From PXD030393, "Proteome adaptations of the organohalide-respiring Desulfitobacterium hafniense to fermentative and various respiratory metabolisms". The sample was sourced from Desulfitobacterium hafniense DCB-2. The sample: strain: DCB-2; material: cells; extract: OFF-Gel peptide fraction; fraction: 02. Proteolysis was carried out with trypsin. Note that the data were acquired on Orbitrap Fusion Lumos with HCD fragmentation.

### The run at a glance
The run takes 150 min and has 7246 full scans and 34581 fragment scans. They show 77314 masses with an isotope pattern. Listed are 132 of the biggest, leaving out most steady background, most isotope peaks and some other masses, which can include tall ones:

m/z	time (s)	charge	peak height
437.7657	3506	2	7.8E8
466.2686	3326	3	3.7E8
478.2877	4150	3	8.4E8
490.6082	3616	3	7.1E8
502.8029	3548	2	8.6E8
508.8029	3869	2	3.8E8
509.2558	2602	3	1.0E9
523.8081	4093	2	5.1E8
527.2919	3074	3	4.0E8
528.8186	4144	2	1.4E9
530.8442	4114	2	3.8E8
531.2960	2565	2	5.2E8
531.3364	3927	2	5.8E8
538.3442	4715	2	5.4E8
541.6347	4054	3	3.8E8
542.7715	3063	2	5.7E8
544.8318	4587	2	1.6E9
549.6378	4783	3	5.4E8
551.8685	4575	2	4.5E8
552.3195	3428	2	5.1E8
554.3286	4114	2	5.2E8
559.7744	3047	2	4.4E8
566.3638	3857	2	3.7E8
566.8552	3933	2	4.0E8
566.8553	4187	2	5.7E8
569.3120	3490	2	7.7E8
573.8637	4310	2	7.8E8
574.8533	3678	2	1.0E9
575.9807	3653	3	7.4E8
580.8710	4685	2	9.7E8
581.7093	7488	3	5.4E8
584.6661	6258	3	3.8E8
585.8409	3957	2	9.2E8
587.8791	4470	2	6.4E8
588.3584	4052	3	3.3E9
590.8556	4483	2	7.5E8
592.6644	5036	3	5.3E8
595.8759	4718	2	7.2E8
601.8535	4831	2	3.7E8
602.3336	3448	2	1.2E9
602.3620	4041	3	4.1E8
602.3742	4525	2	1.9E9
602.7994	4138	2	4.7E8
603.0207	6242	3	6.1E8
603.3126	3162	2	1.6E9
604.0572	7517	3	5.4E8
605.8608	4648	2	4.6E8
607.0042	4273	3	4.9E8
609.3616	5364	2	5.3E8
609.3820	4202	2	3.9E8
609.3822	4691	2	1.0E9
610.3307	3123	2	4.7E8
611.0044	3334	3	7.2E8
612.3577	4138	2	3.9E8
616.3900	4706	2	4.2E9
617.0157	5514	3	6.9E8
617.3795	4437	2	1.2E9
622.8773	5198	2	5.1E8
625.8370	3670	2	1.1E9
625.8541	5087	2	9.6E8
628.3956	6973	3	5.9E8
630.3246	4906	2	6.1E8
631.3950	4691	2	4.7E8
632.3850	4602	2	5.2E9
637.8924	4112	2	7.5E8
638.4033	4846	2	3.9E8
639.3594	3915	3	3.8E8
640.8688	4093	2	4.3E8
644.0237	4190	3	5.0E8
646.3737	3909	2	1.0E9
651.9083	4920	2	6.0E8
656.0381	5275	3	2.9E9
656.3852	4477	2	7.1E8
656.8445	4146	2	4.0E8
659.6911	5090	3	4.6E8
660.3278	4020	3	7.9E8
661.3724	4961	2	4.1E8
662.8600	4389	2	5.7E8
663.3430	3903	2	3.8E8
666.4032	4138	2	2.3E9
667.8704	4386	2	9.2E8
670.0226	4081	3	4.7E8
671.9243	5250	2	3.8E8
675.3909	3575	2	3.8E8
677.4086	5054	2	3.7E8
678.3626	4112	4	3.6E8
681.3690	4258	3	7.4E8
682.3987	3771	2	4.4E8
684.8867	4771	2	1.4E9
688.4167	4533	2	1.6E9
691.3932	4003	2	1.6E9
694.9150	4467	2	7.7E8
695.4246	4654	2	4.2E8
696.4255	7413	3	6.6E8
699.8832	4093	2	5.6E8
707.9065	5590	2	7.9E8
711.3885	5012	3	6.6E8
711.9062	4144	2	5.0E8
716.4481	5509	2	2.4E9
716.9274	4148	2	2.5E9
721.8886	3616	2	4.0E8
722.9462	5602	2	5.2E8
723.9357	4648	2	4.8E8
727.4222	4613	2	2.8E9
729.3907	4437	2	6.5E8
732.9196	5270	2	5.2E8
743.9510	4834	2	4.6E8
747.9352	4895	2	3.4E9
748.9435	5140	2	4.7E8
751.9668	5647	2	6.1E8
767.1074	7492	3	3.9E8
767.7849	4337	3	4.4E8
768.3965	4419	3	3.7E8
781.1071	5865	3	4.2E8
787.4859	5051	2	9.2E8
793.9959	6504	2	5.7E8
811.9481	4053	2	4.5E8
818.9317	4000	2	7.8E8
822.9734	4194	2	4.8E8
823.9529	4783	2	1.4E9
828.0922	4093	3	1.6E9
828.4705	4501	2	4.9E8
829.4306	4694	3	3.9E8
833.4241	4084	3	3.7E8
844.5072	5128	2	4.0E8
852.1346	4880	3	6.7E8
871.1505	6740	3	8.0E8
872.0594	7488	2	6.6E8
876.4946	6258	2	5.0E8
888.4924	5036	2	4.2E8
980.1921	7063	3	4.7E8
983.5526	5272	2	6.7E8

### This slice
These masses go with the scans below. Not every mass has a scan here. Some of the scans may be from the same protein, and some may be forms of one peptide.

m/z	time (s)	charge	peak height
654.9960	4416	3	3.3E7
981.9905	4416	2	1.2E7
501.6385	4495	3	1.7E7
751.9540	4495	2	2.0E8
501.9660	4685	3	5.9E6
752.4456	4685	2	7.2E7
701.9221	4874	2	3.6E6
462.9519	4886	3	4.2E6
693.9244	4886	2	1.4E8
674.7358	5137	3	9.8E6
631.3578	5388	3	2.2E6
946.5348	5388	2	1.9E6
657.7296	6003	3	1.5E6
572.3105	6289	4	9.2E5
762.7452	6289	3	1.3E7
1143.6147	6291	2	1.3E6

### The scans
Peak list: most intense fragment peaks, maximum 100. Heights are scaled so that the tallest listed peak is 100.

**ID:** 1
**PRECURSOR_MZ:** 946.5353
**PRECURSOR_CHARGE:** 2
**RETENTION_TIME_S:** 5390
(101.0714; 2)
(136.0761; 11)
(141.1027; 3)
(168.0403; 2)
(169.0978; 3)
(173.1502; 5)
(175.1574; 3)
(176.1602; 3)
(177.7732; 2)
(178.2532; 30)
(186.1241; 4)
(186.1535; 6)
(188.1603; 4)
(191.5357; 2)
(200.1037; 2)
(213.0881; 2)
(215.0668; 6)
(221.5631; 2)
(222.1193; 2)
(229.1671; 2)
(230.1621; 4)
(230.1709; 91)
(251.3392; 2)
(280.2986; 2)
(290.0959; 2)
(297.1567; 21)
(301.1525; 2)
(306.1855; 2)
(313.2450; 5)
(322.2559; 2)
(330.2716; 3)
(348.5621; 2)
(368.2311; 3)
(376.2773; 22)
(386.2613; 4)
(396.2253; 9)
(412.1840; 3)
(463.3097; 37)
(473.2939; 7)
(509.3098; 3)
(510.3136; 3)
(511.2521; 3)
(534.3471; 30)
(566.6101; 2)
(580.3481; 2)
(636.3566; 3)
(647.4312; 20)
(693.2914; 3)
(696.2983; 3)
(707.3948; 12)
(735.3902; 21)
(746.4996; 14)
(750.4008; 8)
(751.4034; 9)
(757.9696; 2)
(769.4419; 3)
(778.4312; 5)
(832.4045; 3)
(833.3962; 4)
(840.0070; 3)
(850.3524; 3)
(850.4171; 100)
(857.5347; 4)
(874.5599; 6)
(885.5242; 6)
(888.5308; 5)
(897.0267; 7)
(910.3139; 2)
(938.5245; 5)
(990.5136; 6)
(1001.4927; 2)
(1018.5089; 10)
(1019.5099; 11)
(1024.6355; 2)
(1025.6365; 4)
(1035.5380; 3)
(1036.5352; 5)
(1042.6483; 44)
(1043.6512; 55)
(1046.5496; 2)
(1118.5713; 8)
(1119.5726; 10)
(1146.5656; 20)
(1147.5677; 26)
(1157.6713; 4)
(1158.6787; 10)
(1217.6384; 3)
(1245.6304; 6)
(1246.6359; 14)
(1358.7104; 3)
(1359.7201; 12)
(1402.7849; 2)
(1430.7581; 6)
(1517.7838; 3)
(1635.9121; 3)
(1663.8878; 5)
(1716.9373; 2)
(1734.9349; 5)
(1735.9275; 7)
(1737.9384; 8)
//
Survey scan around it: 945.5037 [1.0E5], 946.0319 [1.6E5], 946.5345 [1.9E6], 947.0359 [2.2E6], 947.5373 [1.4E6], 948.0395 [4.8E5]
Potential peptides:
- [+229.1629]-NYK[+100.0160]DPAQVLASK[+229.1629] [very likely]
From: Uncharacterized protein (Dhaf_3720, B8FRH6)
Ion assignments: 101.07 [immonium Q]; 136.08 [immonium Y]; 141.10 [int PA-CO]; 169.10 [int PA]; 200.10 [int AQ]; 213.09 [int DP]; 230.17 [intact tag]; 297.16 [int PAQ]; 376.28 [y1]; 396.23 [int PAQV]; 412.18 [int DPAQ]; 463.31 [y2]; 509.31 [int PAQVL]; 534.35 [y3]; 580.35 [int PAQVLA]; 647.43 [y4]; 707.39 [a3]; 735.39 [b3]; 746.50 [y5]; 832.40 [b4-H2O]; 833.40 [b4-NH3]; 850.42 [b4]; 857.53 [y6-NH3]; 874.56 [y6]; 990.51 [a6]; 1018.51 [b6]; 1019.51 [b6 isotope]; 1024.64 [y8-H2O]; 1042.65 [y8]; 1043.65 [y8 isotope]; 1118.57 [a7]; 1119.57 [a7 isotope]; 1146.57 [b7]; 1147.57 [b7 isotope]; 1157.67 [y9]; 1217.64 [a8]; 1245.63 [b8]; 1358.71 [b9]

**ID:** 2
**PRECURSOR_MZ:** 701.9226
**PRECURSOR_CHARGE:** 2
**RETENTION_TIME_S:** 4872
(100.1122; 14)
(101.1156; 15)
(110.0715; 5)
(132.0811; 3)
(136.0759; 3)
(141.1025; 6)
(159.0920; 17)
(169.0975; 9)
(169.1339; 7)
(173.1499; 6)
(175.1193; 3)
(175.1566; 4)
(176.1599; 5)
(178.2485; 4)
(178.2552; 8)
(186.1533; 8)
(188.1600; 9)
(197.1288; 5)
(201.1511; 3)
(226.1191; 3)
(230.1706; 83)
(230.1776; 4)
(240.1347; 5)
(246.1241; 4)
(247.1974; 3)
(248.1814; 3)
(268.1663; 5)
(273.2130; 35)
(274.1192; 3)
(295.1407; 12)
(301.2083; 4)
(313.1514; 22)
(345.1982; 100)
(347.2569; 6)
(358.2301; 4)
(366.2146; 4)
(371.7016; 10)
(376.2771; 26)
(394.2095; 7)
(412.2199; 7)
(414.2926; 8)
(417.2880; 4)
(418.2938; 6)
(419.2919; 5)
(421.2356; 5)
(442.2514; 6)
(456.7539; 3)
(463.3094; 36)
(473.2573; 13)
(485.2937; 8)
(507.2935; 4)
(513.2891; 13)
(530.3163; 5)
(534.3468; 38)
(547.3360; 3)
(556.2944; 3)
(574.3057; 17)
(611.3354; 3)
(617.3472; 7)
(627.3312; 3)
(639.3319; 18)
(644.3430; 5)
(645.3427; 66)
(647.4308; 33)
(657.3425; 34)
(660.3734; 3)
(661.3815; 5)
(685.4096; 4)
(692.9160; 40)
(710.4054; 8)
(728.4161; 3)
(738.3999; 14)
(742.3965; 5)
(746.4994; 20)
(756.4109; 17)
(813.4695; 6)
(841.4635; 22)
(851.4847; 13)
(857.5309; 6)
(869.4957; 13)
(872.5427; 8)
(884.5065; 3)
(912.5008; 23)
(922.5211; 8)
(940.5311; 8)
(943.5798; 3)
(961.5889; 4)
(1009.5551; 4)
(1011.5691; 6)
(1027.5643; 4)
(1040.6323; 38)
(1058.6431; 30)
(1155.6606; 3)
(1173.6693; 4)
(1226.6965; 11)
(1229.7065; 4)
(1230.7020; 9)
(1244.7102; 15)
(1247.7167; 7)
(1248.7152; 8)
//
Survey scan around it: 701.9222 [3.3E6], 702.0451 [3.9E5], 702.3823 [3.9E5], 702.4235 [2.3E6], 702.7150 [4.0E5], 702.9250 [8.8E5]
Potential peptides: no confident match

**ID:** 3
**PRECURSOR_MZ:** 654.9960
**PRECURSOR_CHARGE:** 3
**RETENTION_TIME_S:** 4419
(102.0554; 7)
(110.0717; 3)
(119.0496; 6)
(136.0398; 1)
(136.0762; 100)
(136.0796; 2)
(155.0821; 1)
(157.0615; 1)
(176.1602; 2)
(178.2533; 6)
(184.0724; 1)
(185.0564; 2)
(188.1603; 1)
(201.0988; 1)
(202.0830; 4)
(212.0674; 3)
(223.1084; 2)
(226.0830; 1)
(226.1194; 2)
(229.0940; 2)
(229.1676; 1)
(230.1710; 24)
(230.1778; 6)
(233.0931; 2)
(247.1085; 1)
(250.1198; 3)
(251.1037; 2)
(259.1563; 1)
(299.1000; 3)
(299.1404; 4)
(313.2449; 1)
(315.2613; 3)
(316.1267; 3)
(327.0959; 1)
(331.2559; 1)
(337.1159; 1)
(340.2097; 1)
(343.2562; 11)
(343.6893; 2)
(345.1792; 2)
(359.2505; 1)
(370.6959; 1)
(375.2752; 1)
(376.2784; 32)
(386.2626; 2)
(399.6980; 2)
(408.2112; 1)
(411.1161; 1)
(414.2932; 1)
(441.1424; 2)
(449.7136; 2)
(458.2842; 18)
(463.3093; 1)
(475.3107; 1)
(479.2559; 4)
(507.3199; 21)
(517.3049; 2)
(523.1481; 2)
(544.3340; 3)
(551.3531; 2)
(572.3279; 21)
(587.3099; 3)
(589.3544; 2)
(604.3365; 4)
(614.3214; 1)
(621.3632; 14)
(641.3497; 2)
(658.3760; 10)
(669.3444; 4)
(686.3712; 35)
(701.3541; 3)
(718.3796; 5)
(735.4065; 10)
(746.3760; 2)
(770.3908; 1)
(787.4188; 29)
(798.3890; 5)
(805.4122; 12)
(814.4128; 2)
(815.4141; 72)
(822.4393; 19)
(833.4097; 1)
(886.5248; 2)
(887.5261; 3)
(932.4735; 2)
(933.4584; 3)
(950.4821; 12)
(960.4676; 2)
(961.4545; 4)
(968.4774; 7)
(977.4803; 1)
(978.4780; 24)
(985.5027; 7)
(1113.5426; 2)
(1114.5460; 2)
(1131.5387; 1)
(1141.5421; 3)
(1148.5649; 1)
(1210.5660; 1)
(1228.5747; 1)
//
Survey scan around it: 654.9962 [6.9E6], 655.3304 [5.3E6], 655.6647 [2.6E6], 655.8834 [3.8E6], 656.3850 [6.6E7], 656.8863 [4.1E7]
Potential peptides:
- [+229.1629]-IDNNEYYSNNMK[+229.1629] [near certain]
From: Uncharacterized protein (Dhaf_3720, B8FRH6)
Ion assignments: 102.06 [immonium E]; 136.08 [immonium Y]; 184.07 [int SN-H2O]; 201.10 [int NN-CO]; 202.08 [int SN]; 223.11 [int YS-CO]; 229.09 [int NN]; 230.17 [intact tag]; 233.09 [int YS-H2O]; 251.10 [int YS]; 315.26 [a1]; 316.13 [int SNN]; 343.26 [b1]; 359.25 [y1-NH3]; 376.28 [y1]; 458.28 [b2]; 507.32 [y2]; 544.33 [a3]; 572.33 [b3]; 604.34 [y3-NH3]; 621.36 [y3]; 658.38 [a4]; 669.34 [b4-NH3]; 686.37 [b4]; 718.38 [y4-NH3]; 735.41 [y4]; 787.42 [a5]; 798.39 [b5-NH3]; 805.41 [y5-NH3]; 815.41 [b5]; 822.44 [y5]; 950.48 [a6]; 960.47 [b6-H2O]; 961.45 [b6-NH3]; 968.48 [y6-NH3]; 978.48 [b6]; 985.50 [y6]; 1113.54 [a7]; 1114.55 [a7 isotope]; 1131.54 [y7-NH3]; 1141.54 [b7]; 1148.56 [y7]; 1210.57 [b8-H2O]; 1228.57 [b8]

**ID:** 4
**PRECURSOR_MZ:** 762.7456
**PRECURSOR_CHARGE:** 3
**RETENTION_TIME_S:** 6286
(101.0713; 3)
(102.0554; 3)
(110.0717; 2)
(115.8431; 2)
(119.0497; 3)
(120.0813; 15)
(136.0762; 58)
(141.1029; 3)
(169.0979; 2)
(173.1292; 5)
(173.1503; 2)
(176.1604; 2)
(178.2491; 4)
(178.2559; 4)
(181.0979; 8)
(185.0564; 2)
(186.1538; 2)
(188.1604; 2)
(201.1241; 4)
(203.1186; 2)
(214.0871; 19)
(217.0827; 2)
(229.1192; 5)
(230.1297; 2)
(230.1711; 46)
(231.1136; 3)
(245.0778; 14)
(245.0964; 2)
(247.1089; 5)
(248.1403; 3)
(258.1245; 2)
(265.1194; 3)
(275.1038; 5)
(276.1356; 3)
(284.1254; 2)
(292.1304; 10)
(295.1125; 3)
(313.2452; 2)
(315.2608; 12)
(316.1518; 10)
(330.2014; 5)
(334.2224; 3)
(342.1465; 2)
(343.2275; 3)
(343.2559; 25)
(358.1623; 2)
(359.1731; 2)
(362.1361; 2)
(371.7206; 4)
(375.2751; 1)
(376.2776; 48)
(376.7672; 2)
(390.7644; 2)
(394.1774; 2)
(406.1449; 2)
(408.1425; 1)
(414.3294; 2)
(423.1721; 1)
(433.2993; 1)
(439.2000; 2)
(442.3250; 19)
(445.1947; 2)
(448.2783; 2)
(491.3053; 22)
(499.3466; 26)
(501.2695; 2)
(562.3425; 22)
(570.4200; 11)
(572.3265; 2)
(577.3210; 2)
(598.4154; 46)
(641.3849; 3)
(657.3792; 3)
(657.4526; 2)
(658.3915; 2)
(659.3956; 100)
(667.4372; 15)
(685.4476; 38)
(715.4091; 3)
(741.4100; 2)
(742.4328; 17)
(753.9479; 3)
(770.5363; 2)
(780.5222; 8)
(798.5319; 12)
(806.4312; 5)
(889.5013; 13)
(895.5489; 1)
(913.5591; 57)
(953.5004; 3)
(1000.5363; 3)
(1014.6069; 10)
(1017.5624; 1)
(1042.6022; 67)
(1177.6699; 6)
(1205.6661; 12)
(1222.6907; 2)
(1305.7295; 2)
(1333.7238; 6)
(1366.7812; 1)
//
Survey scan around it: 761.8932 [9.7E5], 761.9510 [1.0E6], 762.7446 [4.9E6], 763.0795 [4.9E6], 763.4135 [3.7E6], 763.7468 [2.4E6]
Potential peptides:
- [+229.1629]-IVGVSLDEYQFM[+15.9949]PADK[+229.1629] [near certain]
From: Uncharacterized protein (Dhaf_3720, B8FRH6)
Ion assignments: 101.07 [immonium Q]; 102.06 [immonium E]; 120.08 [immonium F]; 136.08 [immonium Y]; 141.10 [int PA-CO]; 169.10 [int PA]; 173.13 [int SL-CO]; 201.12 [int SL]; 217.08 [int DE-CO]; 229.12 [int LD]; 230.17 [intact tag]; 245.08 [int DE]; 245.10 [int M[+15.9949]P]; 248.14 [int QF-CO]; 276.14 [int QF]; 284.13 [int PAD]; 292.13 [int YQ]; 295.11 [int FM[+15.9949]]; 315.26 [a1]; 316.15 [int SLD]; 330.20 [y4++]; 343.26 [b1]; 358.16 [int LDE]; 376.28 [y1]; 408.14 [int DEY]; 414.33 [a2]; 423.17 [int QFM[+15.9949]]; 439.20 [int YQF]; 442.33 [b2]; 445.19 [int SLDE]; 491.31 [y2]; 499.35 [b3]; 562.34 [y3]; 570.42 [a4]; 598.42 [b4]; 641.38 [y4-H2O]; 657.45 [a5]; 659.40 [y4]; 667.44 [b5-H2O]; 685.45 [b5]; 741.41 [precursor-CH4SO+++]; 742.43 [y5-CH4SO]; 770.54 [a6]; 780.52 [b6-H2O]; 798.53 [b6]; 806.43 [y5]; 889.50 [y6-CH4SO]; 895.55 [b7-H2O]; 913.56 [b7]; 953.50 [y6]; 1014.61 [a8]; 1017.56 [y7-CH4SO]; 1042.60 [b8]; 1177.67 [a9]; 1205.67 [b9]; 1305.73 [a10]; 1333.72 [b10]

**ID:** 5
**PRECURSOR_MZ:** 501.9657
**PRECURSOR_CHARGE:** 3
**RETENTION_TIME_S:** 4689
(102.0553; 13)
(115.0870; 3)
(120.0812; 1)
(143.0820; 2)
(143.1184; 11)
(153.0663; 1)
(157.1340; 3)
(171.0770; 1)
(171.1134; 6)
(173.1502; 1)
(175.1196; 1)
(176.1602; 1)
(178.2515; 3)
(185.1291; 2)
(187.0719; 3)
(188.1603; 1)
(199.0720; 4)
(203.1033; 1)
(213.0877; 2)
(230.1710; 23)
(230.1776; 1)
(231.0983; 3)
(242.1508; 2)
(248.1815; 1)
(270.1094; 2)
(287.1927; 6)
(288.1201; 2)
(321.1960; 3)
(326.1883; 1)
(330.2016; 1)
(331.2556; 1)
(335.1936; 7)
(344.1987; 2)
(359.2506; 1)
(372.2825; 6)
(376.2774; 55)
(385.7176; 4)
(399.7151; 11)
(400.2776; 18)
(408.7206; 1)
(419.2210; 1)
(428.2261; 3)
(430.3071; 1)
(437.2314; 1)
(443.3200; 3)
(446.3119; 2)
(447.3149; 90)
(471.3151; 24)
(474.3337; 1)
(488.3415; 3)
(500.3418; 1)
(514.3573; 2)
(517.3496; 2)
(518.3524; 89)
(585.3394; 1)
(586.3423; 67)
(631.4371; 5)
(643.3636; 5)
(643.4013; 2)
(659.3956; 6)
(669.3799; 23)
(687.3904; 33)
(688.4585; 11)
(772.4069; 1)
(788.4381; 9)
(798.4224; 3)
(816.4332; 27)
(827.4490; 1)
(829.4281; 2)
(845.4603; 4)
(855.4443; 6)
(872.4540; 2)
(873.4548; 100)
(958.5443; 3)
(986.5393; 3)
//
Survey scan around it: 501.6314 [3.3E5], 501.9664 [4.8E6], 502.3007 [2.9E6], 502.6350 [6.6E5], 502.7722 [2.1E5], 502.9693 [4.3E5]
Potential peptides:
- [+229.1629]-GLAN[+0.9840]TEGLAAK[+229.1629] [near certain]
From: Uncharacterized protein (Dhaf_3720, B8FRH6)
Ion assignments: 102.06 [immonium E]; 115.09 [int AA-CO]; 143.08 [int AA]; 143.12 [int GL-CO]; 157.13 [int LA-CO]; 171.11 [int GL]; 185.13 [int LA]; 187.07 [int AN[+0.9840]]; 203.10 [int TE-CO]; 213.09 [int TE-H2O]; 230.17 [intact tag]; 231.10 [int TE]; 242.15 [int GLA]; 270.11 [int AN[+0.9840]T-H2O]; 287.19 [b1]; 288.12 [int AN[+0.9840]T]; 359.25 [y1-NH3]; 372.28 [a2]; 376.28 [y1]; 400.28 [b2]; 443.32 [a3]; 447.31 [y2]; 471.32 [b3]; 500.34 [y3-H2O]; 518.35 [y3]; 586.34 [b4]; 631.44 [y4]; 659.40 [a5]; 669.38 [b5-H2O]; 687.39 [b5]; 688.46 [y5]; 788.44 [a6]; 798.42 [b6-H2O]; 816.43 [b6]; 845.46 [a7]; 855.44 [b7-H2O]; 873.45 [b7]; 958.54 [a8]; 986.54 [b8]

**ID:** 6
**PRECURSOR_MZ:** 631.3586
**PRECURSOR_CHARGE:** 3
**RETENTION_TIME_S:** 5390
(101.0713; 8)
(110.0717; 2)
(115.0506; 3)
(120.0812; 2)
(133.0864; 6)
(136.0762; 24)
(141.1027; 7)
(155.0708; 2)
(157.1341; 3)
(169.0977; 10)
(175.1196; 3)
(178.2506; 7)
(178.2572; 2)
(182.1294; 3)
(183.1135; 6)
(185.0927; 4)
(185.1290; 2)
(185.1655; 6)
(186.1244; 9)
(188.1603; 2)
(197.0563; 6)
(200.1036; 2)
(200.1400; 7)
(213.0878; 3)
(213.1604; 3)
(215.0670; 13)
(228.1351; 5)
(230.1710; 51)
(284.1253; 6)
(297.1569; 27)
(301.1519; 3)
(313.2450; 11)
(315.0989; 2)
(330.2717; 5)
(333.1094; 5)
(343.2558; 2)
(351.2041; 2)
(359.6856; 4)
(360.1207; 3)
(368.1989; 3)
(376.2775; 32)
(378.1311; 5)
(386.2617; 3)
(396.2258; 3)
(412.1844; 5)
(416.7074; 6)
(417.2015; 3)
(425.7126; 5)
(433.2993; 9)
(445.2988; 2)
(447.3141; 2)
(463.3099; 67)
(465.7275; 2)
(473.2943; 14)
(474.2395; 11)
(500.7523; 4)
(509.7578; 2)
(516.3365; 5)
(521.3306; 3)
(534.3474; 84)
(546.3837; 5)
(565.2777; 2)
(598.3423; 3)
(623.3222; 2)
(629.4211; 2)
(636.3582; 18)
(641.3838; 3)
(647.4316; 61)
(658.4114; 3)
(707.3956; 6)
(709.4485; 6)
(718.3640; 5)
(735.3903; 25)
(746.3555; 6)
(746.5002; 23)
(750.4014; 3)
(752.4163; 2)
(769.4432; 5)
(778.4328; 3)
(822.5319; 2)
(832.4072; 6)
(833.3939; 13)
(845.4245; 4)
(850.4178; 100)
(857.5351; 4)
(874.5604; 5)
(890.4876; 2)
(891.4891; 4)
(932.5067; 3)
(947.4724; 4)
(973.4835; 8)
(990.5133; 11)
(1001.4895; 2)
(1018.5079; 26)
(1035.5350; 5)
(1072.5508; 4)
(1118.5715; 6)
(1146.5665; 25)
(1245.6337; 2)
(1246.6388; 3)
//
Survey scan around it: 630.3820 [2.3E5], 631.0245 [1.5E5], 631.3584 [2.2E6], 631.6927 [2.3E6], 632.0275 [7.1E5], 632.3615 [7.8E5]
Same neutral mass as scan 1, at another charge and at about the same time. The peaks in common include that scan's b7, b8, y1, y2, y3, y4, y5 and y6.
Potential peptides:
- [+229.1629]-NYK[+100.0160]DPAQVLASK[+229.1629] [very likely]
From: Uncharacterized protein (Dhaf_3720, B8FRH6)
Ion assignments: 101.07 [immonium Q]; 136.08 [immonium Y]; 141.10 [int PA-CO]; 157.13 [int LA-CO]; 169.10 [int PA]; 185.09 [int DP-CO]; 185.13 [int LA]; 185.17 [int VL-CO]; 200.10 [int AQ]; 200.14 [int QV-CO]; 213.09 [int DP]; 213.16 [int VL]; 228.14 [int QV]; 230.17 [intact tag]; 284.13 [int DPA]; 297.16 [int PAQ]; 359.69 [b3-NH3++]; 368.20 [b3++]; 376.28 [y1]; 396.23 [int PAQV]; 412.18 [int DPAQ]; 416.71 [b4-H2O++]; 417.20 [b4-NH3++]; 425.71 [b4++]; 445.30 [y2-H2O]; 463.31 [y2]; 465.73 [b5-NH3++]; 474.24 [b5++]; 500.75 [b6-H2O++]; 509.76 [b6++]; 516.34 [y3-H2O]; 534.35 [y3]; 565.28 [b7-NH3++]; 623.32 [b8++]; 629.42 [y4-H2O]; 647.43 [y4]; 707.40 [a3]; 718.36 [b3-NH3]; 735.39 [b3]; 746.50 [y5]; 832.41 [b4-H2O]; 833.39 [b4-NH3]; 850.42 [b4]; 857.54 [y6-NH3]; 874.56 [y6]; 947.47 [b5]; 990.51 [a6]; 1001.49 [b6-NH3]; 1018.51 [b6]; 1118.57 [a7]; 1146.57 [b7]; 1245.63 [b8]; 1246.64 [b8 isotope]

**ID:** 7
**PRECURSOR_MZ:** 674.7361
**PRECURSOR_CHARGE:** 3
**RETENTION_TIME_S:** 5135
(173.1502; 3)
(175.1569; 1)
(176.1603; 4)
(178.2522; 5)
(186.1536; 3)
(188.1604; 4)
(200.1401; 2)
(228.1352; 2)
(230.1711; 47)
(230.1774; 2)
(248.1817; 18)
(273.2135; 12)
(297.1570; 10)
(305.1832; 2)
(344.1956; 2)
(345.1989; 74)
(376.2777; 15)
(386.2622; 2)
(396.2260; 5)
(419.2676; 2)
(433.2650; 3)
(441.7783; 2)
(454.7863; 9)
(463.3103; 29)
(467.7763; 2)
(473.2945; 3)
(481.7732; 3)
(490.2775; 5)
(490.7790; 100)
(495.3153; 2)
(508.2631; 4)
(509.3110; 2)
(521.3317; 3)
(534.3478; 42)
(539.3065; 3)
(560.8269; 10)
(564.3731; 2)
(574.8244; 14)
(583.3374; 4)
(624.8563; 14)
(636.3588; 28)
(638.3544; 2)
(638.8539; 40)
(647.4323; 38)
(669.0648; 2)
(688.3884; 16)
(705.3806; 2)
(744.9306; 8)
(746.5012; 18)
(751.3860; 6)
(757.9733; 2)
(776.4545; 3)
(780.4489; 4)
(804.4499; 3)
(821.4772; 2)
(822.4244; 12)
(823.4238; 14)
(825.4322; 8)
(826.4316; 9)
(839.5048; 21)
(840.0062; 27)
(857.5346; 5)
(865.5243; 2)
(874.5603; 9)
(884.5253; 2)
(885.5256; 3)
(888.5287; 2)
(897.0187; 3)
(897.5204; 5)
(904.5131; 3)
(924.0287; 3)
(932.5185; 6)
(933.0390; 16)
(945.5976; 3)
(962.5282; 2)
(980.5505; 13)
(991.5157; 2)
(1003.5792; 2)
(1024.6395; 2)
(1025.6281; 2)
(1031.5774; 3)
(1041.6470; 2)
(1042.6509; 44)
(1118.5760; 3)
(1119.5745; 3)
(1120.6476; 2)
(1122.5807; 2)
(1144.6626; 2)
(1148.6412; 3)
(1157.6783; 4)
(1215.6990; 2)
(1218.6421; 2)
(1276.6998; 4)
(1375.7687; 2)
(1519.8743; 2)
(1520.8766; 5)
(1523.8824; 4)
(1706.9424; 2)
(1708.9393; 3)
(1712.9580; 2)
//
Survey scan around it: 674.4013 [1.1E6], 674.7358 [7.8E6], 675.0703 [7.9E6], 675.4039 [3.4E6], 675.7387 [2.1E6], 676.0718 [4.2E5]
Relative to scan 1, the neutral mass is about 130.13 Da heavier. The peaks in common include scan 1's y1, y2, y3, y4, y5, y6, y8 and y9. Shifted by that mass: that scan's b3 to 865.52, b4 to 980.55, b6 to 1148.64, b7 to 1276.70, b8 to 1375.77.
Potential peptides:
- [+229.1629]-N[+0.9840]YK[+229.1629]DPAQVLASK[+229.1629] [near certain]
From: Uncharacterized protein (Dhaf_3720, B8FRH6)
Ion assignments: 200.14 [int QV-CO]; 228.14 [int QV]; 230.17 [intact tag]; 297.16 [int PAQ]; 345.20 [b1]; 376.28 [y1]; 396.23 [int PAQV]; 433.27 [b3++]; 463.31 [y2]; 473.29 [int K[+229.1629]D]; 481.77 [b4-H2O++]; 490.78 [b4++]; 508.26 [b2]; 509.31 [int PAQVL]; 521.33 [int YK[+229.1629]]; 534.35 [y3]; 539.31 [b5++]; 574.82 [b6++]; 636.36 [int YK[+229.1629]D]; 638.85 [b7++]; 647.43 [y4]; 669.06 [precursor-NH3+++]; 688.39 [b8++]; 744.93 [b9++]; 746.50 [y5]; 757.97 [y10++]; 780.45 [b10++]; 839.50 [y11++]; 840.01 [y11++ isotope]; 857.53 [y6-NH3]; 865.52 [b3]; 874.56 [y6]; 945.60 [y7]; 980.55 [b4]; 1024.64 [y8-H2O]; 1025.63 [y8-NH3]; 1042.65 [y8]; 1120.65 [a6]; 1148.64 [b6]; 1157.68 [y9]; 1276.70 [b7]; 1375.77 [b8]

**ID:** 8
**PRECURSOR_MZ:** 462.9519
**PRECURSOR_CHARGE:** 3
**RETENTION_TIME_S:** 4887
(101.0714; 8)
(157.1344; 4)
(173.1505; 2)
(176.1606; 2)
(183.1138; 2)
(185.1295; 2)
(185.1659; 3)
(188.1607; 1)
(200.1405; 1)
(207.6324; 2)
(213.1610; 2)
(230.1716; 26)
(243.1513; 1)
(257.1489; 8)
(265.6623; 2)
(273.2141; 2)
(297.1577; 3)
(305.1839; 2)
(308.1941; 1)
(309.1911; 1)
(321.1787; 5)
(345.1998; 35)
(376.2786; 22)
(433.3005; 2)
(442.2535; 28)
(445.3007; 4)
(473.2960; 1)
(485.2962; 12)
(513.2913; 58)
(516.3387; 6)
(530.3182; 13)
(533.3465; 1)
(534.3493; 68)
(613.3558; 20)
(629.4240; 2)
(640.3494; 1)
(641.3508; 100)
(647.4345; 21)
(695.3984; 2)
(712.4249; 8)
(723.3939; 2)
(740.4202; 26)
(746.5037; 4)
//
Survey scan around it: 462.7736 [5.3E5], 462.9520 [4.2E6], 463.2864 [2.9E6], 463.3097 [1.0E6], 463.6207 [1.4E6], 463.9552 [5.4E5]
Against scan 6, the neutral mass is about 505.22 Da lighter. The peaks in common include that scan's y1, y3, y4 and y5. Shifted by that mass: scan 6's b4 to 345.20 (b1 here), b5 to 442.25 (b2 here), b6 to 513.29 (b3 here), b7 to 641.35 (b4 here), b8 to 740.42 (b5 here).
Potential peptides:
- [+229.1629]-DPAQVLASK[+229.1629] [near certain]
From: Uncharacterized protein (Dhaf_3720, B8FRH6)
Ion assignments: 101.07 [immonium Q]; 157.13 [int LA-CO]; 185.13 [int LA]; 185.17 [int VL-CO]; 213.16 [int VL]; 230.17 [intact tag]; 297.16 [int PAQ]; 345.20 [b1]; 376.28 [y1]; 442.25 [b2]; 445.30 [y2-H2O]; 485.30 [a3]; 513.29 [b3]; 516.34 [y3-H2O]; 534.35 [y3]; 613.36 [a4]; 629.42 [y4-H2O]; 641.35 [b4]; 647.43 [y4]; 712.42 [a5]; 723.39 [b5-NH3]; 740.42 [b5]; 746.50 [y5]

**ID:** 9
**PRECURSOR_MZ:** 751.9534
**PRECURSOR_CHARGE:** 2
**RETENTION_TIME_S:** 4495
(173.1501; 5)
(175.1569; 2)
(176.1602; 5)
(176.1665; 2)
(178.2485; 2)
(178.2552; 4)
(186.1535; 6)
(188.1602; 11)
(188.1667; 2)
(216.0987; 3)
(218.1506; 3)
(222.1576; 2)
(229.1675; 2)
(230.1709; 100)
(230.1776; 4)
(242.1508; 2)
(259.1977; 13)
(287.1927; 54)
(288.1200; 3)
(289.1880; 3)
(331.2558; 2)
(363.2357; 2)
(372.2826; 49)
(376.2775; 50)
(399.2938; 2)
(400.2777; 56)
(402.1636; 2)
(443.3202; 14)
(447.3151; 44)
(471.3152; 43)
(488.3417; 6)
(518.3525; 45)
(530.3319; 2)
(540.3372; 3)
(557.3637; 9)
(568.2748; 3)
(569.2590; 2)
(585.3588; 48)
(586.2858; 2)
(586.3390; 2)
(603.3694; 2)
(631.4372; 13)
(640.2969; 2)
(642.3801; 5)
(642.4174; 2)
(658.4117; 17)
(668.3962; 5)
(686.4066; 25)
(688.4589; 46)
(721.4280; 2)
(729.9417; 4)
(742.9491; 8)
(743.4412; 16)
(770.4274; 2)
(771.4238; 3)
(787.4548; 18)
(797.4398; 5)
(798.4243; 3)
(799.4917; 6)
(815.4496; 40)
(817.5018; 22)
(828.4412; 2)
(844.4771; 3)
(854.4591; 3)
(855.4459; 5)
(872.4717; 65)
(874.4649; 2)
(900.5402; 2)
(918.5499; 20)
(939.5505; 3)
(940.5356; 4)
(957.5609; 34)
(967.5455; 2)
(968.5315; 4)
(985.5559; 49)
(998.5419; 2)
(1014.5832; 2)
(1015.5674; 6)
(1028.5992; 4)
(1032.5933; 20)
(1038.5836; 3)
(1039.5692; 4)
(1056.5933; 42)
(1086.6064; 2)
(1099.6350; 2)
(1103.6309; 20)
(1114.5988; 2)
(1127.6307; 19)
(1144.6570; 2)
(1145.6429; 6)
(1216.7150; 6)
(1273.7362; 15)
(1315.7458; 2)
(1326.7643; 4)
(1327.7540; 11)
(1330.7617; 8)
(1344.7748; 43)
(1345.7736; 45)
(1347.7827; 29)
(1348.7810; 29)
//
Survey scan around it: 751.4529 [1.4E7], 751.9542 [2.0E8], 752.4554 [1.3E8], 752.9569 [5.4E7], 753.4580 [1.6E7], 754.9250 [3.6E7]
Relative to scan 5, the neutral mass is about 0.98 Da lighter. Recurring here: that scan's b1, b2, b3, y1, y2, y3, y4 and y5. Moved by the same mass: that scan's b4 to 585.36, b5 to 686.41, b6 to 815.45, b7 to 872.47, b8 to 985.56.
Potential peptides:
- [+229.1629]-GLANTEGLAAK[+229.1629] [near certain]
From: Uncharacterized protein (Dhaf_3720, B8FRH6)
Ion assignments: 216.10 [int NT]; 230.17 [intact tag]; 242.15 [int GLA]; 259.20 [a1]; 287.19 [b1]; 288.12 [int TEG]; 372.28 [a2]; 376.28 [y1]; 400.28 [b2]; 402.16 [int NTEG]; 443.32 [a3]; 447.32 [y2]; 471.32 [b3]; 518.35 [y3]; 557.36 [a4]; 585.36 [b4]; 631.44 [y4]; 658.41 [a5]; 668.40 [b5-H2O]; 686.41 [b5]; 688.46 [y5]; 742.95 [precursor-H2O++]; 743.44 [precursor-NH3++]; 787.45 [a6]; 797.44 [b6-H2O]; 798.42 [b6-NH3]; 799.49 [y6-H2O]; 815.45 [b6]; 817.50 [y6]; 844.48 [a7]; 854.46 [b7-H2O]; 855.45 [b7-NH3]; 872.47 [b7]; 900.54 [y7-H2O]; 918.55 [y7]; 957.56 [a8]; 967.55 [b8-H2O]; 968.53 [b8-NH3]; 985.56 [b8]; 1014.58 [y8-H2O]; 1015.57 [y8-NH3]; 1028.60 [a9]; 1032.59 [y8]; 1038.58 [b9-H2O]; 1039.57 [b9-NH3]; 1056.59 [b9]; 1086.61 [y9-NH3]; 1099.64 [a10]; 1103.63 [y9]; 1127.63 [b10]; 1216.72 [y10]

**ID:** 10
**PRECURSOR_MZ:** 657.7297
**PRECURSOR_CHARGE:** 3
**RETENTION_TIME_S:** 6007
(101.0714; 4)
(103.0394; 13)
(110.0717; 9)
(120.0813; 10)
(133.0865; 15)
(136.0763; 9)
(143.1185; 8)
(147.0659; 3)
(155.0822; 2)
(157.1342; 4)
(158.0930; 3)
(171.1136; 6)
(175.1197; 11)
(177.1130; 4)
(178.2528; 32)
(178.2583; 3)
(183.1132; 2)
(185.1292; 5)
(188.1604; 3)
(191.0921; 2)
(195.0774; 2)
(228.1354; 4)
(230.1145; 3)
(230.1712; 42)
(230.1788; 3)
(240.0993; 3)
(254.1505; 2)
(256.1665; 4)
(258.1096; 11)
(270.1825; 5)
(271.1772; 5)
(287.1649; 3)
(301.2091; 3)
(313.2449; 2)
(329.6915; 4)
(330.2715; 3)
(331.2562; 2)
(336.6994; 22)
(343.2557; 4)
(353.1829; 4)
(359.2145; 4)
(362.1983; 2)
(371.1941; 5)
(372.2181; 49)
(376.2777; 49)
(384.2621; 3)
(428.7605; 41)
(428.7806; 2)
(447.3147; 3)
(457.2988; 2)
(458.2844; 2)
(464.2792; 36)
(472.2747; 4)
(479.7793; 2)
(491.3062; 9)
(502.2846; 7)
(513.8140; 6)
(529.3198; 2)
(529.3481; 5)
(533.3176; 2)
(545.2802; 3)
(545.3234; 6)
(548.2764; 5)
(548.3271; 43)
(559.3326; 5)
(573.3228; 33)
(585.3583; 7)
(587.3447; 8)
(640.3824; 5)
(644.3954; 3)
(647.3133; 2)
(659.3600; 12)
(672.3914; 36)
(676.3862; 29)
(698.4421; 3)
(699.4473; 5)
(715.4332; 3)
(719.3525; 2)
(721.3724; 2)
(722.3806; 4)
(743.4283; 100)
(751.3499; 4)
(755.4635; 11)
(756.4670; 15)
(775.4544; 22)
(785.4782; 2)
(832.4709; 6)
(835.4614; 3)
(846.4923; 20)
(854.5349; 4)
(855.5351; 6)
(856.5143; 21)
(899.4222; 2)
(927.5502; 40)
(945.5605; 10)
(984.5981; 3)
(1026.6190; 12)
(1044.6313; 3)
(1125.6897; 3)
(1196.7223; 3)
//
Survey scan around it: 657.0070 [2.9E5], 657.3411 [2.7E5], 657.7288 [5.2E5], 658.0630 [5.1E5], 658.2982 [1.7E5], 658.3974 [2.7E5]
Potential peptides:
- [+229.1629]-GTNAVAIAVVAVQGDK[+229.1629] [near certain]
From: Uncharacterized protein (Dhaf_3720, B8FRH6)
Ion assignments: 101.07 [immonium Q]; 143.12 [int AV-CO]; 157.13 [int AI-CO]; 171.11 [int AV]; 185.13 [int AI]; 228.14 [int VQ]; 230.17 [intact tag]; 256.17 [int AIA]; 270.18 [int AVV]; 329.69 [y4-H2O++]; 376.28 [y1]; 464.28 [y7-H2O++]; 491.31 [y2]; 502.28 [b3]; 513.81 [y8-H2O++]; 545.32 [a4]; 548.33 [y3]; 573.32 [b4]; 644.40 [a5]; 659.36 [y4-NH3]; 672.39 [b5]; 676.39 [y4]; 715.43 [a6]; 743.43 [b6]; 775.45 [y5]; 846.49 [y6]; 856.51 [b7]; 927.55 [b8]; 945.56 [y7]; 1026.62 [b9]; 1044.63 [y8]; 1125.69 [b10]; 1196.72 [b11]

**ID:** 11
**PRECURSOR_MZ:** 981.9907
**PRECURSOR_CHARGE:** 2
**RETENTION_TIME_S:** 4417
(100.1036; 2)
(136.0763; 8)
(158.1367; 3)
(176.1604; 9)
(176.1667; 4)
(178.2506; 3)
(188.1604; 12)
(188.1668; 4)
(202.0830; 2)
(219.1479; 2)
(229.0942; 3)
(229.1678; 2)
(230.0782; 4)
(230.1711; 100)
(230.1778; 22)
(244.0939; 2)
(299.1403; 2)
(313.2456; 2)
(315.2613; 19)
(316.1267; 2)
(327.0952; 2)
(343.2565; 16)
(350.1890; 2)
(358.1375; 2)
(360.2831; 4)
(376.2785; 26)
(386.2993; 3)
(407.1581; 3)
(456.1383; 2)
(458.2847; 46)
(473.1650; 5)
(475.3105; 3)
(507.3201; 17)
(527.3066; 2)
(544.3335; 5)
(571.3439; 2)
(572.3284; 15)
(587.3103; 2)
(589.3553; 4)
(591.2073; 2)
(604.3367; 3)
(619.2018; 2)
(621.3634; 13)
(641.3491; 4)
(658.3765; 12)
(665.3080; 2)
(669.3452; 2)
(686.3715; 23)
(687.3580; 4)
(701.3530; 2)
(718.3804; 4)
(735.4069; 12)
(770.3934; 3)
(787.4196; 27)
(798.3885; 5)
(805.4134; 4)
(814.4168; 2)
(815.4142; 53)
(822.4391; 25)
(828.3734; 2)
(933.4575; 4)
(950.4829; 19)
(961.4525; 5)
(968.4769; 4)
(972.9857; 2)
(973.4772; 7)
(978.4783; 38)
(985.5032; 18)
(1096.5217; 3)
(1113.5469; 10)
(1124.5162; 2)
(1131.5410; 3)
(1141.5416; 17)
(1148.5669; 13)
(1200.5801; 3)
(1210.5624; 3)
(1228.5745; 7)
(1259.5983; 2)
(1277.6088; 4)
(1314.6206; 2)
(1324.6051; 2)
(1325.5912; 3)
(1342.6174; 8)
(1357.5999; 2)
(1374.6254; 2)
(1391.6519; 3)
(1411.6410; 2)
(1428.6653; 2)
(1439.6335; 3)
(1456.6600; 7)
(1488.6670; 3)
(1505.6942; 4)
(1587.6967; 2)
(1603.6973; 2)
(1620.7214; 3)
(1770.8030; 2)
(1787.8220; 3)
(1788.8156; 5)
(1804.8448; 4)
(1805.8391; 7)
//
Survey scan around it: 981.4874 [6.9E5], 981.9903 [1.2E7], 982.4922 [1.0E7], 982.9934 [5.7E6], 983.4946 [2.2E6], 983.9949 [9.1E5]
Same neutral mass as scan 3, at another charge and at about the same time. Recurring here: scan 3's b8, y1, y2, y3, y4, y5, y6 and y7.
Potential peptides:
- [+229.1629]-IDNNEYYSNNMK[+229.1629] [near certain]
From: Uncharacterized protein (Dhaf_3720, B8FRH6)
Ion assignments: 136.08 [immonium Y]; 202.08 [int SN]; 229.09 [int NN]; 230.08 [int DN]; 230.17 [intact tag]; 244.09 [int NE]; 315.26 [a1]; 316.13 [int SNN]; 343.26 [b1]; 358.14 [int NNE]; 376.28 [y1]; 407.16 [int NEY]; 458.28 [b2]; 473.17 [int DNNE]; 507.32 [y2]; 544.33 [a3]; 572.33 [b3]; 604.34 [y3-NH3]; 621.36 [y3]; 658.38 [a4]; 669.35 [b4-NH3]; 686.37 [b4]; 718.38 [y4-NH3]; 735.41 [y4]; 787.42 [a5]; 798.39 [b5-NH3]; 805.41 [y5-NH3]; 815.41 [b5]; 822.44 [y5]; 950.48 [a6]; 961.45 [b6-NH3]; 968.48 [y6-NH3]; 972.99 [precursor-H2O++]; 973.48 [precursor-NH3++]; 978.48 [b6]; 985.50 [y6]; 1113.55 [a7]; 1124.52 [b7-NH3]; 1131.54 [y7-NH3]; 1141.54 [b7]; 1148.57 [y7]; 1200.58 [a8]; 1210.56 [b8-H2O]; 1228.57 [b8]; 1259.60 [y8-H2O]; 1277.61 [y8]; 1314.62 [a9]; 1324.61 [b9-H2O]; 1325.59 [b9-NH3]; 1342.62 [b9]; 1374.63 [y9-NH3]; 1391.65 [y9]; 1428.67 [a10]; 1439.63 [b10-NH3]; 1456.66 [b10]; 1488.67 [y10-NH3]; 1505.69 [y10]; 1587.70 [b11]; 1603.70 [y11-NH3]; 1620.72 [y11]

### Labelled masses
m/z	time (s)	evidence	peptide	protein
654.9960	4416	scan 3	[+229.1629]-IDNNEYYSNNMK[+229.1629]	Uncharacterized protein (B8FRH6)
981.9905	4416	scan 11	[+229.1629]-IDNNEYYSNNMK[+229.1629]	Uncharacterized protein (B8FRH6)
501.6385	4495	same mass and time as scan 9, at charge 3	[+229.1629]-GLANTEGLAAK[+229.1629]	Uncharacterized protein (B8FRH6)
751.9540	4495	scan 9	[+229.1629]-GLANTEGLAAK[+229.1629]	Uncharacterized protein (B8FRH6)
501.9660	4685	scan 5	[+229.1629]-GLAN[+0.9840]TEGLAAK[+229.1629]	Uncharacterized protein (B8FRH6)
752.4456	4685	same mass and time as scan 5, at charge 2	[+229.1629]-GLAN[+0.9840]TEGLAAK[+229.1629]	Uncharacterized protein (B8FRH6)
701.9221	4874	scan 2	not assigned	-
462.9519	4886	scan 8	[+229.1629]-DPAQVLASK[+229.1629]	Uncharacterized protein (B8FRH6)
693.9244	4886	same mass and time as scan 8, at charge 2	[+229.1629]-DPAQVLASK[+229.1629]	Uncharacterized protein (B8FRH6)
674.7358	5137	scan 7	[+229.1629]-N[+0.9840]YK[+229.1629]DPAQVLASK[+229.1629]	Uncharacterized protein (B8FRH6)
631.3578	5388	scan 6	[+229.1629]-NYK[+100.0160]DPAQVLASK[+229.1629]	Uncharacterized protein (B8FRH6)
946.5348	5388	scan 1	[+229.1629]-NYK[+100.0160]DPAQVLASK[+229.1629]	Uncharacterized protein (B8FRH6)
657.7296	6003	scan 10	[+229.1629]-GTNAVAIAVVAVQGDK[+229.1629]	Uncharacterized protein (B8FRH6)
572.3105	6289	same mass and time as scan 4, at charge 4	[+229.1629]-IVGVSLDEYQFM[+15.9949]PADK[+229.1629]	Uncharacterized protein (B8FRH6)
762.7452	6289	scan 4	[+229.1629]-IVGVSLDEYQFM[+15.9949]PADK[+229.1629]	Uncharacterized protein (B8FRH6)
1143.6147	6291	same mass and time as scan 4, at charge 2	[+229.1629]-IVGVSLDEYQFM[+15.9949]PADK[+229.1629]	Uncharacterized protein (B8FRH6)

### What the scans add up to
- Scans 1, 3, 4, 5, 6, 7, 8, 9, 10 and 11: 6 peptides of Uncharacterized protein (Dhaf_3720, B8FRH6). These scans cover residues 47-78 and 81-115 of its 183 residues.